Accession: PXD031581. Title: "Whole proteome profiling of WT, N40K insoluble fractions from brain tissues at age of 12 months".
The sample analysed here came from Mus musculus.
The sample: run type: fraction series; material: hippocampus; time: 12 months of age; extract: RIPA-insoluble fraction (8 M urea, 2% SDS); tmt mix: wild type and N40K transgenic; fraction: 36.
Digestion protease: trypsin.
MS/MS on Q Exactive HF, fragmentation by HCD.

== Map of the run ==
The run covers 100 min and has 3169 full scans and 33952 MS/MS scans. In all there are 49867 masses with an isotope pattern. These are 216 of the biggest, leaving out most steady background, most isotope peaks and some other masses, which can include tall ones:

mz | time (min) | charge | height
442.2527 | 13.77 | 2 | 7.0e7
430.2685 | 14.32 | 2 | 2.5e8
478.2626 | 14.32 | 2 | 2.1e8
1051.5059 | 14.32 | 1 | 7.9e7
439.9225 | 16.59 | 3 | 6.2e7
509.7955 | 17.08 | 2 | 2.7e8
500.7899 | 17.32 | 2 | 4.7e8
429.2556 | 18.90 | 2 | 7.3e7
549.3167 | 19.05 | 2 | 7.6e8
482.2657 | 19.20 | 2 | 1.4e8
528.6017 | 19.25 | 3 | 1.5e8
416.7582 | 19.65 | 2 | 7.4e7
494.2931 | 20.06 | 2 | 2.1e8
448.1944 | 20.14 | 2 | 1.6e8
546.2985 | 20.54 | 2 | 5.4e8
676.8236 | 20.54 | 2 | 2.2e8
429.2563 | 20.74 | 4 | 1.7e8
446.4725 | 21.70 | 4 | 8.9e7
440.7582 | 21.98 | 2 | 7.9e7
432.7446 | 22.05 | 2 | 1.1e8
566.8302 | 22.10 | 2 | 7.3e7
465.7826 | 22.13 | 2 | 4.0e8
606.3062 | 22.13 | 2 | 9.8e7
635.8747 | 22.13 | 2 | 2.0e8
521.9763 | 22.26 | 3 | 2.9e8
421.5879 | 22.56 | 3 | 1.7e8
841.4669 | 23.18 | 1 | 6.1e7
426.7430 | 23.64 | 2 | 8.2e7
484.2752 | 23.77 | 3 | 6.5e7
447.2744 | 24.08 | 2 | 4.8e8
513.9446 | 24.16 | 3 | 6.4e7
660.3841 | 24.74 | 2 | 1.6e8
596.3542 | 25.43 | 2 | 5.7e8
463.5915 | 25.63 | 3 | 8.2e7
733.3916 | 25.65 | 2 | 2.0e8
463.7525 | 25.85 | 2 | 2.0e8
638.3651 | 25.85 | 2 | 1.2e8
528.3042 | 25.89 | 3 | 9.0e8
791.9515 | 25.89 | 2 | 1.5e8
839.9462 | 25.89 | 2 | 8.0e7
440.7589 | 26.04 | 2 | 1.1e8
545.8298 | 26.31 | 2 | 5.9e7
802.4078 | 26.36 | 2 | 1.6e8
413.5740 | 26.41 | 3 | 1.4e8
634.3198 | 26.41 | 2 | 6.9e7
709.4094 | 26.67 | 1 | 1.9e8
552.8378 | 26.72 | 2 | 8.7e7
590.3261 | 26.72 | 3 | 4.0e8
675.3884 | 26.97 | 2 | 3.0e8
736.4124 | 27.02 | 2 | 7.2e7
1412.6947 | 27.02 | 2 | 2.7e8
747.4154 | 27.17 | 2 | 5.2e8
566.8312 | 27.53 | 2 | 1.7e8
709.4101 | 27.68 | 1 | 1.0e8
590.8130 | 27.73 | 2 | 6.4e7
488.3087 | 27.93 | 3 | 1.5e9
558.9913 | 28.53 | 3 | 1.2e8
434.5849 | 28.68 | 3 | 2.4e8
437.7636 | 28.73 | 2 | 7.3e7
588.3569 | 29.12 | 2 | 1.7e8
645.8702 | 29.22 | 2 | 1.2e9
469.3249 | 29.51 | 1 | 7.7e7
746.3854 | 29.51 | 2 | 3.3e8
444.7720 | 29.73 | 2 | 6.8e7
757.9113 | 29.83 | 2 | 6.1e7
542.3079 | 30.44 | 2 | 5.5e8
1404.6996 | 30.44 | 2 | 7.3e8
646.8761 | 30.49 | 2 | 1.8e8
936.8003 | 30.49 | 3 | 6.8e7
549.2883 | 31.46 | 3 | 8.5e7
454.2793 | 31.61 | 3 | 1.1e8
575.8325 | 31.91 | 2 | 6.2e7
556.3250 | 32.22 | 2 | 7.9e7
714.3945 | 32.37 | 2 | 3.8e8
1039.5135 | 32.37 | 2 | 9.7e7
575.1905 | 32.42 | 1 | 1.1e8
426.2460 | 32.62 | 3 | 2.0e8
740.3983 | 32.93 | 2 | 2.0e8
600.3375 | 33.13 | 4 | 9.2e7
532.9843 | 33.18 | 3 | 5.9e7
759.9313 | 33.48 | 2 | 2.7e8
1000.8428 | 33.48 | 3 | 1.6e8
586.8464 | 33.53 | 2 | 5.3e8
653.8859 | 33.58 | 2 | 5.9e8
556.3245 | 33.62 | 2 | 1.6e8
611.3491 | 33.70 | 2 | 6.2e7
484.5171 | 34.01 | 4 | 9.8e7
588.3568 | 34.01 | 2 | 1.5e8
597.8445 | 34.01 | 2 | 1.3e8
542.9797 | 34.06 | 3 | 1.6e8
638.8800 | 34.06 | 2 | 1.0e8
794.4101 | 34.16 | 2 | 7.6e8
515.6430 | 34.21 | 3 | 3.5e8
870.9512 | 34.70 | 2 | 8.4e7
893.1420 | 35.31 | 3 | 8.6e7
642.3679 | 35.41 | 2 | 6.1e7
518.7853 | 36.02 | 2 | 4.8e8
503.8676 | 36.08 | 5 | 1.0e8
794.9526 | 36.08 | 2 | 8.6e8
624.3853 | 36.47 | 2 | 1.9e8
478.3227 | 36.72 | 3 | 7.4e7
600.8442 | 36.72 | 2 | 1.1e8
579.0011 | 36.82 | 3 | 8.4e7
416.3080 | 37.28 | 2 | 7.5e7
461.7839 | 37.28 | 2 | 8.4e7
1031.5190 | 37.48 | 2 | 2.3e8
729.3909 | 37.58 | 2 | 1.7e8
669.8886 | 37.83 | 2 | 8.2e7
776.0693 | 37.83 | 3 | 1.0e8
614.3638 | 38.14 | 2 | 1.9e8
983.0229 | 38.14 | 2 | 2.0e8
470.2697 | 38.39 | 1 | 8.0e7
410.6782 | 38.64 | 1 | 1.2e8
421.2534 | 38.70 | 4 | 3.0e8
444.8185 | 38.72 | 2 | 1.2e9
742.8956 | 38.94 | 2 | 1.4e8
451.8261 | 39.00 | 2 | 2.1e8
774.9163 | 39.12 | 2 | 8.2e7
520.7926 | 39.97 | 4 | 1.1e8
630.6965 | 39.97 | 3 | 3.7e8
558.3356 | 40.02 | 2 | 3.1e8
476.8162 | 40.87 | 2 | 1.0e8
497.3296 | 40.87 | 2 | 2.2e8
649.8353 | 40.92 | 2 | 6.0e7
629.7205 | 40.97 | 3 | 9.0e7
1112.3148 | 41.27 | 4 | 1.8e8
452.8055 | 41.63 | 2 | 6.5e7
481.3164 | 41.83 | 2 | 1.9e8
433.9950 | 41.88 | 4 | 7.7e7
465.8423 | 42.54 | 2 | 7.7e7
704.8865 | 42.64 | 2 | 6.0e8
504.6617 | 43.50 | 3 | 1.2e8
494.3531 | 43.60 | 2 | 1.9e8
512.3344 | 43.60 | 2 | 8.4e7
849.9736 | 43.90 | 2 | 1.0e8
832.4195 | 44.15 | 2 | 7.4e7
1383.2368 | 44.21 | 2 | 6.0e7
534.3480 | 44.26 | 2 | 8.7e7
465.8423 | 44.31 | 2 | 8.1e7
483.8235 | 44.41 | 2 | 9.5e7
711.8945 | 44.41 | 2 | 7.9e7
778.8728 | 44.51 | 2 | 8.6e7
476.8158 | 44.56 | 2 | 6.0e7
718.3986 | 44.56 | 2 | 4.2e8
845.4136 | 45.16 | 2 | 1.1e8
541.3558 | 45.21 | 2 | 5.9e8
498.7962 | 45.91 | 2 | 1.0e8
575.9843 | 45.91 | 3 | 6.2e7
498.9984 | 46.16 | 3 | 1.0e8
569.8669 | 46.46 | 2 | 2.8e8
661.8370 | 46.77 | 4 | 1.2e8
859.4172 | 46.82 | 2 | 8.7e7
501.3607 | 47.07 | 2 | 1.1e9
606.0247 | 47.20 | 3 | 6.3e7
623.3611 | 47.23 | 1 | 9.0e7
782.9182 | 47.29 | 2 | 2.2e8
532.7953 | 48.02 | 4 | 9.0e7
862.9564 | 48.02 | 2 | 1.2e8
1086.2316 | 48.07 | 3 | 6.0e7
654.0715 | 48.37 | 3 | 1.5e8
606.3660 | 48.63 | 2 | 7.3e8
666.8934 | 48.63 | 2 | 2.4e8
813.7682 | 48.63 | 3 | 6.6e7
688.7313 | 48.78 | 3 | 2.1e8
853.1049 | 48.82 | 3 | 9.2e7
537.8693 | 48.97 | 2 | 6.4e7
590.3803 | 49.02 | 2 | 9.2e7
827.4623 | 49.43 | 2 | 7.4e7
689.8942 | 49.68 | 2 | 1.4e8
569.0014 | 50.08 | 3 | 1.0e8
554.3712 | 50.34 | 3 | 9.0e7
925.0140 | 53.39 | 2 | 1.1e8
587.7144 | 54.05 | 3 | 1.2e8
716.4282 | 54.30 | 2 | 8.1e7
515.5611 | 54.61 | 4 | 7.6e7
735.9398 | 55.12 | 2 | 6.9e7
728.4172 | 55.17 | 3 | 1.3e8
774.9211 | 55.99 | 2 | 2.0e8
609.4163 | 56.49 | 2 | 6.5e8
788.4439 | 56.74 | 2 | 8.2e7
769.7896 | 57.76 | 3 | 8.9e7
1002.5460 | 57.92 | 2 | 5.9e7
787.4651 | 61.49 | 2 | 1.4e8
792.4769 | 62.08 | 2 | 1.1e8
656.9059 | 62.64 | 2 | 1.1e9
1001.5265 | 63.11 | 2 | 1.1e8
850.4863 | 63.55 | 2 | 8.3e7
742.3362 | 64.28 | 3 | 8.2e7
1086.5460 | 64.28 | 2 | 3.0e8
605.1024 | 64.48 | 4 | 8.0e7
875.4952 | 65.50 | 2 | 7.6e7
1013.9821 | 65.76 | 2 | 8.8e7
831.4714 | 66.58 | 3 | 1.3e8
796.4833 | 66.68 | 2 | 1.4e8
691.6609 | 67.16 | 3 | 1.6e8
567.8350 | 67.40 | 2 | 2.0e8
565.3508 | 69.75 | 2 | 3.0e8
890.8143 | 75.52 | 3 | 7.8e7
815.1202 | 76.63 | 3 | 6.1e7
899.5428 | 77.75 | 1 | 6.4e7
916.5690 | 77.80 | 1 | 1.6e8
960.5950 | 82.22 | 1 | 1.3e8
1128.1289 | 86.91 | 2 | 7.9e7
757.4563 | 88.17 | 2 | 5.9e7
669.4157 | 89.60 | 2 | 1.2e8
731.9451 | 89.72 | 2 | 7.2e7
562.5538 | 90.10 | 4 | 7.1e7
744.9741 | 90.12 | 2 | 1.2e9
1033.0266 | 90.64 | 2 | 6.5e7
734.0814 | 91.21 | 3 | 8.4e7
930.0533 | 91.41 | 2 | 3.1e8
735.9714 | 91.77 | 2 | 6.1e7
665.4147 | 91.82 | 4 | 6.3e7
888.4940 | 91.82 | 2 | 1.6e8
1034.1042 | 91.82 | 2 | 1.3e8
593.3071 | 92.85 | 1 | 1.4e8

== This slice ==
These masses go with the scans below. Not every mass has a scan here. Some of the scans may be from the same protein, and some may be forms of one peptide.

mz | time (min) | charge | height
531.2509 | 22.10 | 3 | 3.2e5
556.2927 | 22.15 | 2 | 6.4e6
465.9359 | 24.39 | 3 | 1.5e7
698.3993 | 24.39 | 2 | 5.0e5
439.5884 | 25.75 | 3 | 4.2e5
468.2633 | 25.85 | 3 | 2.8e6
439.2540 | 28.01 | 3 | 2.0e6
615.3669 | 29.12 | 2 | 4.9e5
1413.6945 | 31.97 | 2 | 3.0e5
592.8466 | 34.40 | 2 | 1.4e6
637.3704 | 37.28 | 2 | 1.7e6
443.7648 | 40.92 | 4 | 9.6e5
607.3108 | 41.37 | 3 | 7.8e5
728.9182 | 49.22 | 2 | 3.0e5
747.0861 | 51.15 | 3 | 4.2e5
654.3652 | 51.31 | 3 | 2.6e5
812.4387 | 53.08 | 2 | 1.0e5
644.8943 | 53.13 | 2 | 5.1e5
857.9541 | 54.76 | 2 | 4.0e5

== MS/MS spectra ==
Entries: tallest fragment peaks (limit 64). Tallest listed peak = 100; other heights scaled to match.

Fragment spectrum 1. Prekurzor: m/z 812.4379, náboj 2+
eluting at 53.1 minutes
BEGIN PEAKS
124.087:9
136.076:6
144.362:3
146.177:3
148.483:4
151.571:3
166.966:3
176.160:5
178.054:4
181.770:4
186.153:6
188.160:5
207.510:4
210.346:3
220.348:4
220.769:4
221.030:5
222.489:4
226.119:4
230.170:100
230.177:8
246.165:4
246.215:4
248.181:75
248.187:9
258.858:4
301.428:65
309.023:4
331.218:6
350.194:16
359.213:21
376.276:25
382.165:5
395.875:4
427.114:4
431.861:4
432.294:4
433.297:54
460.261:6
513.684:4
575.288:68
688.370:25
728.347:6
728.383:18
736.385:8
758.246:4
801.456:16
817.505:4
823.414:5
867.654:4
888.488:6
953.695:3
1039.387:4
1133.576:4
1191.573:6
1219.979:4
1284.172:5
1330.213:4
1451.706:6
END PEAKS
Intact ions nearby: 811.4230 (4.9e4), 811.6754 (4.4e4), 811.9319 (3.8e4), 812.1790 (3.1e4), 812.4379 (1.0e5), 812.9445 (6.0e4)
Peptide: [TMT6plex]-ETDLLSGMDGK[TMT6plex] (0.99)
Peak identities:
376.276 y1
433.297 y2
736.385 y5
823.414 y6
359.213 b1
460.261 b2
575.288 b3
688.370 b4
801.456 b5
888.488 b6
1191.573 b9
331.218 a1
230.170 tag ion

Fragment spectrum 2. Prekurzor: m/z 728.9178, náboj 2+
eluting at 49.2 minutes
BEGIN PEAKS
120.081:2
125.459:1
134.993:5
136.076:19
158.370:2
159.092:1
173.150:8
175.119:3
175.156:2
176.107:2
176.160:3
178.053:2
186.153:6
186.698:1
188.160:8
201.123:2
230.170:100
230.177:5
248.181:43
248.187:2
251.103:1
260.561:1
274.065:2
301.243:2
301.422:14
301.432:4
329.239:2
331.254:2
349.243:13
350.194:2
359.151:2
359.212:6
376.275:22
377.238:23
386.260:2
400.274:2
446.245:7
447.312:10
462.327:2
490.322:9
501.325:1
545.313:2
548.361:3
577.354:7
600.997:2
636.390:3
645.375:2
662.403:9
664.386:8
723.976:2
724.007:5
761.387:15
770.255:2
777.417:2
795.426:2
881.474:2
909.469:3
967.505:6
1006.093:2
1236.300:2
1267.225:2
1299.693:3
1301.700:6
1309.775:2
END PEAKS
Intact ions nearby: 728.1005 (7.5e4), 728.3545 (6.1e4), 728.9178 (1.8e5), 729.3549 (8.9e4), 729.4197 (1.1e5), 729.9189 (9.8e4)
Peptide: [TMT6plex]-FLSSMNTAK[TMT6plex] (0.99)
Peak identities:
376.275 y1
447.312 y2
548.361 y3
662.403 y4
967.505 y7
377.238 b1
490.322 b2
577.354 b3
664.386 b4
795.426 b5
909.469 b6
645.375 y4-NH3
777.417 b5-H2O
349.243 a1
462.327 a2
636.390 a4
881.474 a6
120.081 Imm-F
230.170 tag ion

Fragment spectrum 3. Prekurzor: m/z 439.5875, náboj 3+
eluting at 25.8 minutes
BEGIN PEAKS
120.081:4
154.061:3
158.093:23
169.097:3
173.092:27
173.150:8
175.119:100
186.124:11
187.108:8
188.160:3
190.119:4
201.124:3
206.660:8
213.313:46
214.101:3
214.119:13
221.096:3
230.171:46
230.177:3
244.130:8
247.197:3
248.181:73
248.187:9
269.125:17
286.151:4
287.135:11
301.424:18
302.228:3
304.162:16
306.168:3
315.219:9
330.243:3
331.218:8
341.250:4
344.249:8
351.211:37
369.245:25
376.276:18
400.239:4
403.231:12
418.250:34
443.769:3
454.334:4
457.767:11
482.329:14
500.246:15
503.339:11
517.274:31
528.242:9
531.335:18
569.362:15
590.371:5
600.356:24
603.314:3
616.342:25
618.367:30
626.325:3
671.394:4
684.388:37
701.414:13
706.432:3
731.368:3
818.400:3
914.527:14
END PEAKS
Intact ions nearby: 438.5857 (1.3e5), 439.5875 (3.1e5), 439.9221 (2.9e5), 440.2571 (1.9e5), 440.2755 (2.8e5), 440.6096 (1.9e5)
Peptide: [TMT6plex]-RLSDVNVER (0.99)
Peak identities:
175.119 y1
304.162 y2
403.231 y3
517.274 y4
616.342 y5
731.368 y6
818.400 y7
701.414 b4
351.211 b4^2
914.527 b6
457.767 b6^2
158.093 y1-NH3
286.151 y2-H2O
287.135 y2-NH3
500.246 y4-NH3
482.329 b2-NH3
569.362 b3-NH3
684.388 b4-NH3
186.124 int(VN-CO)
201.124 int(LS)
214.119 int(VN)
230.171 tag ion

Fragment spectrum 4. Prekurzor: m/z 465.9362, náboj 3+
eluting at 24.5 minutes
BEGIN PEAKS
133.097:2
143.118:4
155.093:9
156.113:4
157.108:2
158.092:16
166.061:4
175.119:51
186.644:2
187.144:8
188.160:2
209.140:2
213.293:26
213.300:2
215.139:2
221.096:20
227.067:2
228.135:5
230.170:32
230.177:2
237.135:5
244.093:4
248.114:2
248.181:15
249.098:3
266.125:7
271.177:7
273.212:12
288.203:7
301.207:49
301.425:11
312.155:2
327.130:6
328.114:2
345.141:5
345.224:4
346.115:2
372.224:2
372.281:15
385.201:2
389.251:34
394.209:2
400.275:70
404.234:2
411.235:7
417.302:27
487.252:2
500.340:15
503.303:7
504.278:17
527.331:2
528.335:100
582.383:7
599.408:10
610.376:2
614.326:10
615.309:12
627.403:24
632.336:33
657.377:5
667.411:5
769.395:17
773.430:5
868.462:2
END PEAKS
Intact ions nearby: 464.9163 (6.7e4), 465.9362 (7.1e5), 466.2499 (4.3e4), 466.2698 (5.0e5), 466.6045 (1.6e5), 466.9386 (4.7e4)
Peptide: [TMT6plex]-AVQVHQDTLR (0.99)
Peak identities:
175.119 y1
288.203 y2
389.251 y3
504.278 y4
632.336 y5
769.395 y6
385.201 y6^2
868.462 y7
301.207 b1
400.275 b2
528.335 b3
627.403 b4
157.108 y1-H2O
158.092 y1-NH3
271.177 y2-NH3
372.224 y3-NH3
487.252 y4-NH3
614.326 y5-H2O
615.309 y5-NH3
610.376 b4-NH3
273.212 a1
372.281 a2
500.340 a3
599.408 a4
187.144 int(TL-CO)
209.140 int(VH-CO)
215.139 int(TL)
228.135 int(VQ)
237.135 int(VH)
244.093 int(QD)
266.125 int(HQ)
327.130 int(QDT-H2O)
345.141 int(QDT)
230.170 tag ion

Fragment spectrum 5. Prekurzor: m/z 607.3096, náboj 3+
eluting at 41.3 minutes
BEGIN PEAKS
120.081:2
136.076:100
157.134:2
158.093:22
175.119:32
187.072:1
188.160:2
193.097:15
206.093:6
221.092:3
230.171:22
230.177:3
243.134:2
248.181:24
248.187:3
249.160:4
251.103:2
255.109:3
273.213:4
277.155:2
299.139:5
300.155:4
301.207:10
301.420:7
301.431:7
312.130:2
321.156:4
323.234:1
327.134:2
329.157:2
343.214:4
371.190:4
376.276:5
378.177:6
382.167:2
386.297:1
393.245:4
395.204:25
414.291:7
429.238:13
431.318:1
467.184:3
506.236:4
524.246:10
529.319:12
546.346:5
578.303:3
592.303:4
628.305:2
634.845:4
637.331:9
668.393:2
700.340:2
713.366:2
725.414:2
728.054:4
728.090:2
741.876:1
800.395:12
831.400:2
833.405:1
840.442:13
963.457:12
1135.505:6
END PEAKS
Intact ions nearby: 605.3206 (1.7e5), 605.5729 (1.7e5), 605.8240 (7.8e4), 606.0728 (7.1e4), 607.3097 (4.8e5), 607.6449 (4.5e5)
Peptide: [TMT6plex]-AIDRGDYYLEGYR (0.99)
Peak identities:
175.119 y1
395.204 y3
524.246 y4
637.331 y5
800.395 y6
963.457 y7
1135.505 y9
301.207 b1
414.291 b2
529.319 b3
343.214 b4^2
429.238 b6^2
592.303 b8^2
713.366 b10^2
741.876 b11^2
158.093 y1-NH3
321.156 y2-NH3
378.177 y3-NH3
506.236 y4-H2O
668.393 b4-NH3
725.414 b5-NH3
840.442 b6-NH3
273.213 a1
386.297 a2
187.072 int(EG)
193.097 int(GY-CO)
221.092 int(GY)
243.134 int(LE)
249.160 int(YL-CO)
277.155 int(YL)
299.139 int(YY-CO)
300.155 int(LEG)
327.134 int(YY)
329.157 int(DRG)
136.076 Imm-Y
230.171 tag ion

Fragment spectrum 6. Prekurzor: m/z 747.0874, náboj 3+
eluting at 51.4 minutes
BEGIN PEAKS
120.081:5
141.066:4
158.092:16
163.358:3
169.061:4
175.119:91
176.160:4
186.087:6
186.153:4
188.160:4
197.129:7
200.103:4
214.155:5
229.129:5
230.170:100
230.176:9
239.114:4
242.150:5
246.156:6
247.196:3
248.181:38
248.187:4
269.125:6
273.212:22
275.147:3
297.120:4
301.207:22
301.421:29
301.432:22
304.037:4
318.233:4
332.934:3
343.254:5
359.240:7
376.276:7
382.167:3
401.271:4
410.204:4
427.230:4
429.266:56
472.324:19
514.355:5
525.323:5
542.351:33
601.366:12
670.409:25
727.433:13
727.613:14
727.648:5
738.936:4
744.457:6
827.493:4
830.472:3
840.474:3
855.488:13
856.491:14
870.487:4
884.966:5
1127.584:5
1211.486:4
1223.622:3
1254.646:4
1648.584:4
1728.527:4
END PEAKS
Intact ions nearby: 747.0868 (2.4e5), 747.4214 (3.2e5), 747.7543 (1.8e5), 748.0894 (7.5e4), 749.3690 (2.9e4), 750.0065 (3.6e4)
Peptide: [TMT6plex]-AQLQGQLQQEREELLAR (0.99)
Peak identities:
175.119 y1
246.156 y2
359.240 y3
472.324 y4
601.366 y5
301.207 b1
429.266 b2
542.351 b3
670.409 b4
727.433 b5
855.488 b6
158.092 y1-NH3
229.129 y2-NH3
1254.646 y10-NH3
525.323 b3-NH3
273.212 a1
401.271 a2
514.355 a3
827.493 a6
186.087 int(QG)
214.155 int(QL-CO)
242.150 int(QL)
427.230 int(QLQG)
230.170 tag ion
856.491 b6+i

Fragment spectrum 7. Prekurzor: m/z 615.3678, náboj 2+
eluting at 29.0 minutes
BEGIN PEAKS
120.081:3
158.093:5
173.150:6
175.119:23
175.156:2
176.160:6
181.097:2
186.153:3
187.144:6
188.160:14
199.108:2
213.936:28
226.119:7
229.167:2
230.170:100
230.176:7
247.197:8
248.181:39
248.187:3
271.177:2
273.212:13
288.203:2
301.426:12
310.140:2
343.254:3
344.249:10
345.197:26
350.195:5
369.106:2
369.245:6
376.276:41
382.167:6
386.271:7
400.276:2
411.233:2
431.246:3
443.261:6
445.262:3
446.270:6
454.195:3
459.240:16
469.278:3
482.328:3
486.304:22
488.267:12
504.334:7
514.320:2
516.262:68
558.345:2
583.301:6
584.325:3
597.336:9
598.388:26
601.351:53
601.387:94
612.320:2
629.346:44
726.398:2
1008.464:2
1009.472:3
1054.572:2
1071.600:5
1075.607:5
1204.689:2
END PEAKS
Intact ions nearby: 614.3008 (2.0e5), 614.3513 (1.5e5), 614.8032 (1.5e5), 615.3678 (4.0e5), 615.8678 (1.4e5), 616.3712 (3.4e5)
Peptide: [TMT6plex]-DNGIPQK[TMT6plex] (0.98)
Peak identities:
376.276 y1
504.334 y2
601.387 y3
345.197 b1
459.240 b2
516.262 b3
629.346 b4
726.398 b5
612.320 b4-NH3
431.246 a2
488.267 a3
601.351 a4
230.170 tag ion

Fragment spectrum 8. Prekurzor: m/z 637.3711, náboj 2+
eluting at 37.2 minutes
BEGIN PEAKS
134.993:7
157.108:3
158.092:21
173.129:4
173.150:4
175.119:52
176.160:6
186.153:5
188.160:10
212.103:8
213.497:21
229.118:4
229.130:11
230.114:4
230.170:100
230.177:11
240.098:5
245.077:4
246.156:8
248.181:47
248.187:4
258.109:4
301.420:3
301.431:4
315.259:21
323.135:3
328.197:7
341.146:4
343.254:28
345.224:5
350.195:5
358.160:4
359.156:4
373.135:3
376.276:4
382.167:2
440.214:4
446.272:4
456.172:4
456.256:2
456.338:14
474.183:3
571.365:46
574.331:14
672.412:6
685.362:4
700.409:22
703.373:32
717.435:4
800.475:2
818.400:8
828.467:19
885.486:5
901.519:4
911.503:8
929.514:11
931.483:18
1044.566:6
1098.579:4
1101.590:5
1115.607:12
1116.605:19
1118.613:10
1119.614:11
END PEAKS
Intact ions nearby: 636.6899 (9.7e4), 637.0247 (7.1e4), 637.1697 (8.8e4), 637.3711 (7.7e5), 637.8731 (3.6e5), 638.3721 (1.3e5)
Peptide: [TMT6plex]-ILDEQTVAR (0.99)
Peak identities:
175.119 y1
246.156 y2
345.224 y3
446.272 y4
574.331 y5
703.373 y6
818.400 y7
931.483 y8
343.254 b1
456.338 b2
571.365 b3
700.409 b4
828.467 b5
929.514 b6
157.108 y1-H2O
158.092 y1-NH3
229.130 y2-NH3
328.197 y3-NH3
685.362 y6-H2O
911.503 b6-H2O
315.259 a1
672.412 a4
800.475 a5
901.519 a6
212.103 int(QT-H2O)
229.118 int(LD)
230.114 int(QT)
240.098 int(EQ-H2O)
245.077 int(DE)
258.109 int(EQ)
341.146 int(EQT-H2O)
358.160 int(LDE)
359.156 int(EQT)
373.135 int(DEQ)
474.183 int(DEQT)
230.170 tag ion

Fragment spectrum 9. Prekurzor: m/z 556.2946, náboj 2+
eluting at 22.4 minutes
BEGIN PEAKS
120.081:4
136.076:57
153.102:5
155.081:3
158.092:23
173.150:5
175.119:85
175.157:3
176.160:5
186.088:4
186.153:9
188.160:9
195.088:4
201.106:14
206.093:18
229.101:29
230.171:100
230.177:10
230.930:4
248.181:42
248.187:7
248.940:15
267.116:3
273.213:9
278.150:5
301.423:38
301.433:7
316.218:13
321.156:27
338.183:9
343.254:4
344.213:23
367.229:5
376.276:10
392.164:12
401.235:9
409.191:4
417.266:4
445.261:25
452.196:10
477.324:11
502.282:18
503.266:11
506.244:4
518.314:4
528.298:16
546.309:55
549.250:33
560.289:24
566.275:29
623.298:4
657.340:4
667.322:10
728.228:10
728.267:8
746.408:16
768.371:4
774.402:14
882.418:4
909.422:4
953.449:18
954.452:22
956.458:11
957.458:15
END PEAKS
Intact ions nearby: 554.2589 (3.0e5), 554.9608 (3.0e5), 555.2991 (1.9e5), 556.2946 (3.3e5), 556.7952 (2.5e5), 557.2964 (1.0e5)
Peptide: [TMT6plex]-NTTPMYR (0.99)
Peak identities:
175.119 y1
338.183 y2
566.275 y4
667.322 y5
768.371 y6
344.213 b1
445.261 b2
546.309 b3
774.402 b5
158.092 y1-NH3
321.156 y2-NH3
452.196 y3-NH3
549.250 y4-NH3
528.298 b3-H2O
316.218 a1
417.266 a2
518.314 a3
746.408 a5
201.106 int(PM-CO)
229.101 int(PM)
392.164 int(PMY)
136.076 Imm-Y
230.171 tag ion

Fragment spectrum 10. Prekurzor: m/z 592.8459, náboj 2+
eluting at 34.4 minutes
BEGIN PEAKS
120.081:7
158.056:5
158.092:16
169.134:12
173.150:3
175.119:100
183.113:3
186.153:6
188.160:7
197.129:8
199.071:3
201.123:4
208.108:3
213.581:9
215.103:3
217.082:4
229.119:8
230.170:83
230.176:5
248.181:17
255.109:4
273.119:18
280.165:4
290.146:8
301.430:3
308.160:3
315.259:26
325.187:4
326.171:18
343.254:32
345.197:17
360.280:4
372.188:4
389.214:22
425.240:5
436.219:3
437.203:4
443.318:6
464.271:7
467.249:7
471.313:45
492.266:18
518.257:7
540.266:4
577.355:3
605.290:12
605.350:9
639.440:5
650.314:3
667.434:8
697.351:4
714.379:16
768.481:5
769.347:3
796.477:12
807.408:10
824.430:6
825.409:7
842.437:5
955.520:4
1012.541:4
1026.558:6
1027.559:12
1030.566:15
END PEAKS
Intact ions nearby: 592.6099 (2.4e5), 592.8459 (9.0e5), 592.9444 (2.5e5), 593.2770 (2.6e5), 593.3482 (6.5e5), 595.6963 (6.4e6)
Peptide: [TMT6plex]-IQPVEVDR (0.99)
Peak identities:
175.119 y1
290.146 y2
389.214 y3
518.257 y4
714.379 y6
842.437 y7
343.254 b1
471.313 b2
667.434 b4
796.477 b5
158.092 y1-NH3
273.119 y2-NH3
372.188 y3-NH3
697.351 y6-NH3
824.430 y7-H2O
825.409 y7-NH3
315.259 a1
443.318 a2
639.440 a4
768.481 a5
169.134 int(PV-CO)
197.129 int(PV)
201.123 int(VE-CO)
215.103 int(VD)
229.119 int(VE)
308.160 int(PVE-H2O)
325.187 int(QPV)
326.171 int(PVE)
425.240 int(PVEV)
540.266 int(PVEVD)
230.170 tag ion

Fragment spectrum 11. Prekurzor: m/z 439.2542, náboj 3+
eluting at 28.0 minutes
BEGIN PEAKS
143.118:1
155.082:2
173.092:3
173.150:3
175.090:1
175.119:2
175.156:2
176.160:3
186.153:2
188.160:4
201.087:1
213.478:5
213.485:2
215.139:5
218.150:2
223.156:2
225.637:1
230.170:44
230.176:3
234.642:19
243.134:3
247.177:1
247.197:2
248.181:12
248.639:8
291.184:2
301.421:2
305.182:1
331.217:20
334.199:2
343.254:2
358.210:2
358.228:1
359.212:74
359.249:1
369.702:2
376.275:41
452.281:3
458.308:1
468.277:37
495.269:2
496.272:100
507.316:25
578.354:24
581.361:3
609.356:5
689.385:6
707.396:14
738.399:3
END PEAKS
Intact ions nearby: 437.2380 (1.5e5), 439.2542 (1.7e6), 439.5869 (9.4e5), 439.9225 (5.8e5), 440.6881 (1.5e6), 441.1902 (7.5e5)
Peptide: [TMT6plex]-EHIEAMK[TMT6plex] (0.99)
Peak identities:
376.275 y1
507.316 y2
578.354 y3
707.396 y4
359.212 b1
496.272 b2
248.639 b2^2
609.356 b3
305.182 b3^2
738.399 b4
369.702 b4^2
359.249 y1-NH3
689.385 y4-H2O
331.217 a1
468.277 a2
581.361 a3
173.092 int(EA-CO)
201.087 int(EA)
215.139 int(IE-CO)
243.134 int(IE)
230.170 tag ion

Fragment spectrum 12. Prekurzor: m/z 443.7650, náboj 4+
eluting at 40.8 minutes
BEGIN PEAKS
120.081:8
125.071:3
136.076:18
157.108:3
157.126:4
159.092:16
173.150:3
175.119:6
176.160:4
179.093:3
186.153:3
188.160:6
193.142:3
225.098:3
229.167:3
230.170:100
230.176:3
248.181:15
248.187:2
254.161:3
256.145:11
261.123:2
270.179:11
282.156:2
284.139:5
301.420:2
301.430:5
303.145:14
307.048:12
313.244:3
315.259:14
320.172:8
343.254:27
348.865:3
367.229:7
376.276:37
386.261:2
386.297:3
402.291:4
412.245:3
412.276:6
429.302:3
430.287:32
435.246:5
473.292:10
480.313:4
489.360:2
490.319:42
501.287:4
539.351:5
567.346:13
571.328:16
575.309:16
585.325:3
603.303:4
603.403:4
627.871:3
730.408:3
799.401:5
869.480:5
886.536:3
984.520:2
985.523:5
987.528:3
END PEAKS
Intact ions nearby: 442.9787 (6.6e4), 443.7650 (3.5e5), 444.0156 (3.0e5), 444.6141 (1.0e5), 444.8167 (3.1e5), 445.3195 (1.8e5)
Peptide: [TMT6plex]-ISHYRPWINK[TMT6plex] (0.99)
Peak identities:
376.276 y1
490.319 y2
603.403 y3
886.536 y5
343.254 b1
430.287 b2
567.346 b3
730.408 b4
585.325 b7^2
473.292 y2-NH3
412.276 b2-H2O
869.480 b5-NH3
435.246 b5-NH3^2
315.259 a1
402.291 a2
539.351 a3
225.098 int(SH)
254.161 int(RP)
256.145 int(PW-CO)
284.139 int(PW)
320.172 int(YR)
603.303 int(YRPW)
136.076 Imm-Y
159.092 Imm-W
230.170 tag ion

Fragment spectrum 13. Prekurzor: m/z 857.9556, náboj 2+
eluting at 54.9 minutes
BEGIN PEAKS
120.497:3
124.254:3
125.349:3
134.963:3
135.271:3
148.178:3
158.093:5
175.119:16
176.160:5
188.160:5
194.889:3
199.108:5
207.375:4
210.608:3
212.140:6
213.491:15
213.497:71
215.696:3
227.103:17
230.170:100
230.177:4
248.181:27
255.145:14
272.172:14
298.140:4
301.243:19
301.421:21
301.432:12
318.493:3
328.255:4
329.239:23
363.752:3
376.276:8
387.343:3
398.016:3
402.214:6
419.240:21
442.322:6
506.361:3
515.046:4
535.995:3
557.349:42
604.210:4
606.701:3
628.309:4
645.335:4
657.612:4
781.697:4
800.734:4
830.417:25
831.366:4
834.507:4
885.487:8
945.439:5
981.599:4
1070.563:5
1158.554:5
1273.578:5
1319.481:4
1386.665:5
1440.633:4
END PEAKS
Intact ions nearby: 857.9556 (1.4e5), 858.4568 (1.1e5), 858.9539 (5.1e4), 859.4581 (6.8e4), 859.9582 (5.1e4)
Peptide: [TMT6plex]-VLDVNDNAPEFPR (0.99)
Peak identities:
175.119 y1
272.172 y2
419.240 y3
645.335 y5
830.417 y7
945.439 y8
1158.554 y10
1273.578 y11
1386.665 y12
329.239 b1
442.322 b2
557.349 b3
885.487 b6
1070.563 b8
158.093 y1-NH3
255.145 y2-NH3
402.214 y3-NH3
628.309 y5-NH3
301.243 a1
298.140 int(APE)
230.170 tag ion

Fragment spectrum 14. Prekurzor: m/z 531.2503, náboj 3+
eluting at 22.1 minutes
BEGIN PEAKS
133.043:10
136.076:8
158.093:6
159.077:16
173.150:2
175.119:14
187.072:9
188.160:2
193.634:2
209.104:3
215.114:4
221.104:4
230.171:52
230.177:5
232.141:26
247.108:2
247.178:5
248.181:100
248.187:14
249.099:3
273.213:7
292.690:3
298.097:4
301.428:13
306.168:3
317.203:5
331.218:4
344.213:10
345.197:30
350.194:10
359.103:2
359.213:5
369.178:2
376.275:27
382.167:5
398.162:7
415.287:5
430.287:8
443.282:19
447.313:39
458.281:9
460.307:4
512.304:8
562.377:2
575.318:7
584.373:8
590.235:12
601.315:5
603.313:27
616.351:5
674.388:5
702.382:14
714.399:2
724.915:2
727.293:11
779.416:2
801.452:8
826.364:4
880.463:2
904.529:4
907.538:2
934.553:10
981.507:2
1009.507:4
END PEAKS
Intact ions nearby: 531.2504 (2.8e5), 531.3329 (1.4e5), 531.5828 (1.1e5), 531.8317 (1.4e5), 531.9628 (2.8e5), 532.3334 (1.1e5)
Peptide: [TMT6plex]-NVC[Carbamidomethyl]VVHC[Carbamidomethyl]M[Oxidation]DGR (0.99)
Peak identities:
175.119 y1
232.141 y2
344.213 b1
443.282 b2
603.313 b3
702.382 b4
801.452 b5
158.093 y1-NH3
215.114 y2-NH3
590.235 y5-CH4SO
727.293 y6-CH4SO
826.364 y7-CH4SO
415.287 a2
575.318 a3
674.388 a4
133.043 Imm-C(cam)
230.171 tag ion
Likely co-fragmented peptide: [TMT6plex]-DAVTYTEHAK[TMT6plex] (3+), giving y1 376.275, y2 447.313, y3 584.373, b4 616.351, b5 779.416, b6 880.463, b7 1009.507

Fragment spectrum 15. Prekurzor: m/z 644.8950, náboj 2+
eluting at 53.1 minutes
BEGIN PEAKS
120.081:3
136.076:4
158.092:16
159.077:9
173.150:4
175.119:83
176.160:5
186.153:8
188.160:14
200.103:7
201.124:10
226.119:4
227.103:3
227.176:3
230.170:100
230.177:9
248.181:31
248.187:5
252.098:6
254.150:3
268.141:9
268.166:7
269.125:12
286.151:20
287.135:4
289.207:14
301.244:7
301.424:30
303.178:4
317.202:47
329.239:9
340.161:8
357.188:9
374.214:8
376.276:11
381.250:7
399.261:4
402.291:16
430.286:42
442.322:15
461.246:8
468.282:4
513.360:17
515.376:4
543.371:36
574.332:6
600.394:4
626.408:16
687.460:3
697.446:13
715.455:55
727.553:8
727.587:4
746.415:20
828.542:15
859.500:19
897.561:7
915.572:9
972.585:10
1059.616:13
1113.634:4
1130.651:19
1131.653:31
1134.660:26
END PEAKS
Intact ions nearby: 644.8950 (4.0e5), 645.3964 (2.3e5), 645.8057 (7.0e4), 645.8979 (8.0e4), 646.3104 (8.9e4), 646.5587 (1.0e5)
Peptide: [TMT6plex]-SLLTAISAQR (0.99)
Peak identities:
175.119 y1
303.178 y2
374.214 y3
461.246 y4
574.332 y5
746.415 y7
859.500 y8
972.585 y9
317.202 b1
430.286 b2
543.371 b3
715.455 b5
828.542 b6
915.572 b7
158.092 y1-NH3
286.151 y2-NH3
357.188 y3-NH3
626.408 b4-H2O
697.446 b5-H2O
897.561 b7-H2O
289.207 a1
402.291 a2
515.376 a3
687.460 a5
159.077 int(SA)
200.103 int(AQ)
201.124 int(IS)
227.176 int(LL)
269.125 int(SAQ-H2O)
287.135 int(SAQ)
399.261 int(LLTA)
230.170 tag ion

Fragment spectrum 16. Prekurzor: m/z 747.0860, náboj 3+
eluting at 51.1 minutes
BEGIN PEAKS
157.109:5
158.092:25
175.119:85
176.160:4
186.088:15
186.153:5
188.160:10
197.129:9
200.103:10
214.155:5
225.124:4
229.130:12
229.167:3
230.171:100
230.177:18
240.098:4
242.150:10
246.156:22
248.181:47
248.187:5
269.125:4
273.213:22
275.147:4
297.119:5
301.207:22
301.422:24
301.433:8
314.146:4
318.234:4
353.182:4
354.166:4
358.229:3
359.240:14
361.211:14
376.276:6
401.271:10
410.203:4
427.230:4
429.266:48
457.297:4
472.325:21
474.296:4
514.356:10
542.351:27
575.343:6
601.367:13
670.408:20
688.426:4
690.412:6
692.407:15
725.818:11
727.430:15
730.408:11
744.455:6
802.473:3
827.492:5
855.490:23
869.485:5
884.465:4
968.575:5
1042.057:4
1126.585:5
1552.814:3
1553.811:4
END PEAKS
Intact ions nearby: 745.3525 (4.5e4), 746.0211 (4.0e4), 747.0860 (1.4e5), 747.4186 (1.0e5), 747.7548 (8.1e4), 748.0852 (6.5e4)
Same precursor as scan 6 and at about the same time. The peaks in common include that scan's b4, b5, b6, y1, y2, y3, y4 and y5.
Peptide: [TMT6plex]-AQLQGQLQQEREELLAR (0.99)
Peak identities:
175.119 y1
246.156 y2
359.240 y3
472.325 y4
601.367 y5
730.408 y6
301.207 b1
429.266 b2
542.351 b3
670.408 b4
727.430 b5
855.490 b6
968.575 b7
884.465 b13^2
157.109 y1-H2O
158.092 y1-NH3
229.130 y2-NH3
869.485 y7-NH3
1126.585 y9-NH3
1552.814 y13-NH3
273.213 a1
401.271 a2
514.356 a3
827.492 a6
186.088 int(QG)
214.155 int(QL-CO)
242.150 int(QL)
314.146 int(QGQ)
427.230 int(QLQG)
230.171 tag ion
1553.811 y13-NH3+i

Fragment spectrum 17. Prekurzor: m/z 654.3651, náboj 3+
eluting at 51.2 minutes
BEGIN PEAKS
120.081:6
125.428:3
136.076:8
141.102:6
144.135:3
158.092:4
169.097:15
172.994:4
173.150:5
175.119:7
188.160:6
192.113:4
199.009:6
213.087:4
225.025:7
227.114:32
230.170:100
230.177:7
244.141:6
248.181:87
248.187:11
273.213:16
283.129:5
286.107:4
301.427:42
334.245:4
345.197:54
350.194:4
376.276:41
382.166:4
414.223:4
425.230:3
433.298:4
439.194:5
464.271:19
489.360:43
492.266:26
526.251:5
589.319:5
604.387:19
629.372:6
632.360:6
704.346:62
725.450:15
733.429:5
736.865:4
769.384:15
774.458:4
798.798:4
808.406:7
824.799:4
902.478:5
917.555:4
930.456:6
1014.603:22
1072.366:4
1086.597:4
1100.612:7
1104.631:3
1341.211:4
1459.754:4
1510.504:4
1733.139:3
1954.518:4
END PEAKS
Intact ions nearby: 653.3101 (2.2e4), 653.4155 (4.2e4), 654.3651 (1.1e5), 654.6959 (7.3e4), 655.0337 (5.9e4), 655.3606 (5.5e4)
Peptide: [TMT6plex]-DFPDSRPAIEDLK[TMT6plex] (0.99)
Peak identities:
376.276 y1
489.360 y2
604.387 y3
733.429 y4
917.555 y6
1014.603 y7
629.372 y9^2
345.197 b1
492.266 b2
589.319 b3
704.346 b4
736.865 b11^2
930.456 b6-NH3
464.271 a2
526.251 int(PAIED)
120.081 Imm-F
230.170 tag ion

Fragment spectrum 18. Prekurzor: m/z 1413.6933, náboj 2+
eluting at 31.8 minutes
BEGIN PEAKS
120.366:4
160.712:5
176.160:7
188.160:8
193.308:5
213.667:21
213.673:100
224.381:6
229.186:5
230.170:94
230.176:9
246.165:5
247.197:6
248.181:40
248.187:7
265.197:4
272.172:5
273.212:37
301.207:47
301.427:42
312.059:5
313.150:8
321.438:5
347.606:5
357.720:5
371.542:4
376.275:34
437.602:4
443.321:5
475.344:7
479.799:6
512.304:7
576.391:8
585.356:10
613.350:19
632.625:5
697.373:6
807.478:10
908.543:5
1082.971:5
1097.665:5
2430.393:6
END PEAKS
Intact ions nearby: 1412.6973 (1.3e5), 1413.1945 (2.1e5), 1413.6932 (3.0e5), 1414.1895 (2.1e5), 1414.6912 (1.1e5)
Peptide: no reliable match

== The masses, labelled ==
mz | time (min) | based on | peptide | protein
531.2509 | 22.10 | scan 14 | [TMT6plex]-NVC[Carbamidomethyl]VVHC[Carbamidomethyl]M[Oxidation]DGR | Gak
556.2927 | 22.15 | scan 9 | [TMT6plex]-NTTPMYR | Gak
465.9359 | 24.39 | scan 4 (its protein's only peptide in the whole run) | [TMT6plex]-AVQVHQDTLR | Ago2 (or a close relative) (rests on one peptide)
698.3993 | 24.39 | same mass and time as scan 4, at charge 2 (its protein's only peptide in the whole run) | [TMT6plex]-AVQVHQDTLR | Ago2 (or a close relative) (rests on one peptide)
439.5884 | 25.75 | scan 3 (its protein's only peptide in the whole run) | [TMT6plex]-RLSDVNVER | Helz (rests on one peptide)
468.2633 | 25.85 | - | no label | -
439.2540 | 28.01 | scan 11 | [TMT6plex]-EHIEAMK[TMT6plex] | Pcmtd1
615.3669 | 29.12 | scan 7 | [TMT6plex]-DNGIPQK[TMT6plex] | Celsr2 (or a close relative)
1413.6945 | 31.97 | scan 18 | no label | -
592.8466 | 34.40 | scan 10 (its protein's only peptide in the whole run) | [TMT6plex]-IQPVEVDR | Gldc (rests on one peptide)
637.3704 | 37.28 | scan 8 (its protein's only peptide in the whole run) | [TMT6plex]-ILDEQTVAR | Neurl1 (rests on one peptide)
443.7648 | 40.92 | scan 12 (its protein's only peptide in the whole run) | [TMT6plex]-ISHYRPWINK[TMT6plex] | Cma1 (rests on one peptide)
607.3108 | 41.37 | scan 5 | [TMT6plex]-AIDRGDYYLEGYR | Pcmtd1
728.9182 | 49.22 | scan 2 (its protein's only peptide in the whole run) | [TMT6plex]-FLSSMNTAK[TMT6plex] | Cdk5rap2 (rests on one peptide)
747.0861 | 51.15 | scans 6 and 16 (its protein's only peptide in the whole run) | [TMT6plex]-AQLQGQLQQEREELLAR | Crocc (rests on one peptide)
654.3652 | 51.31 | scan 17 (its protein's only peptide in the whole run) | [TMT6plex]-DFPDSRPAIEDLK[TMT6plex] | Anapc2 (rests on one peptide)
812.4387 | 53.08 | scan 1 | [TMT6plex]-ETDLLSGMDGK[TMT6plex] | Abca1
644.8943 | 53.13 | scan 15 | [TMT6plex]-SLLTAISAQR | Celsr2
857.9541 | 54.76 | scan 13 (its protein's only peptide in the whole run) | [TMT6plex]-VLDVNDNAPEFPR | Cdh20 (rests on one peptide)

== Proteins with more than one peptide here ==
- Scans 5 and 11: 2 peptides of Protein-L-isoaspartate O-methyltransferase domain-containing protein 1 (Pcmtd1, P59913). These scans cover residues 35-47 and 319-325 of its 357 residues.
- Scans 7 and 15: 2 peptides of Cadherin EGF LAG seven-pass G-type receptor 2 (Celsr2, Q9R0M0). These scans cover residues 789-795 and 1214-1223 of its 2919 residues. 1 of the peptides could also come from a close relative.
- Scans 9 and 14: 2 peptides of Cyclin-G-associated kinase (Gak, Q99KY4). These scans cover residues 221-227 and 500-510 of its 1305 residues.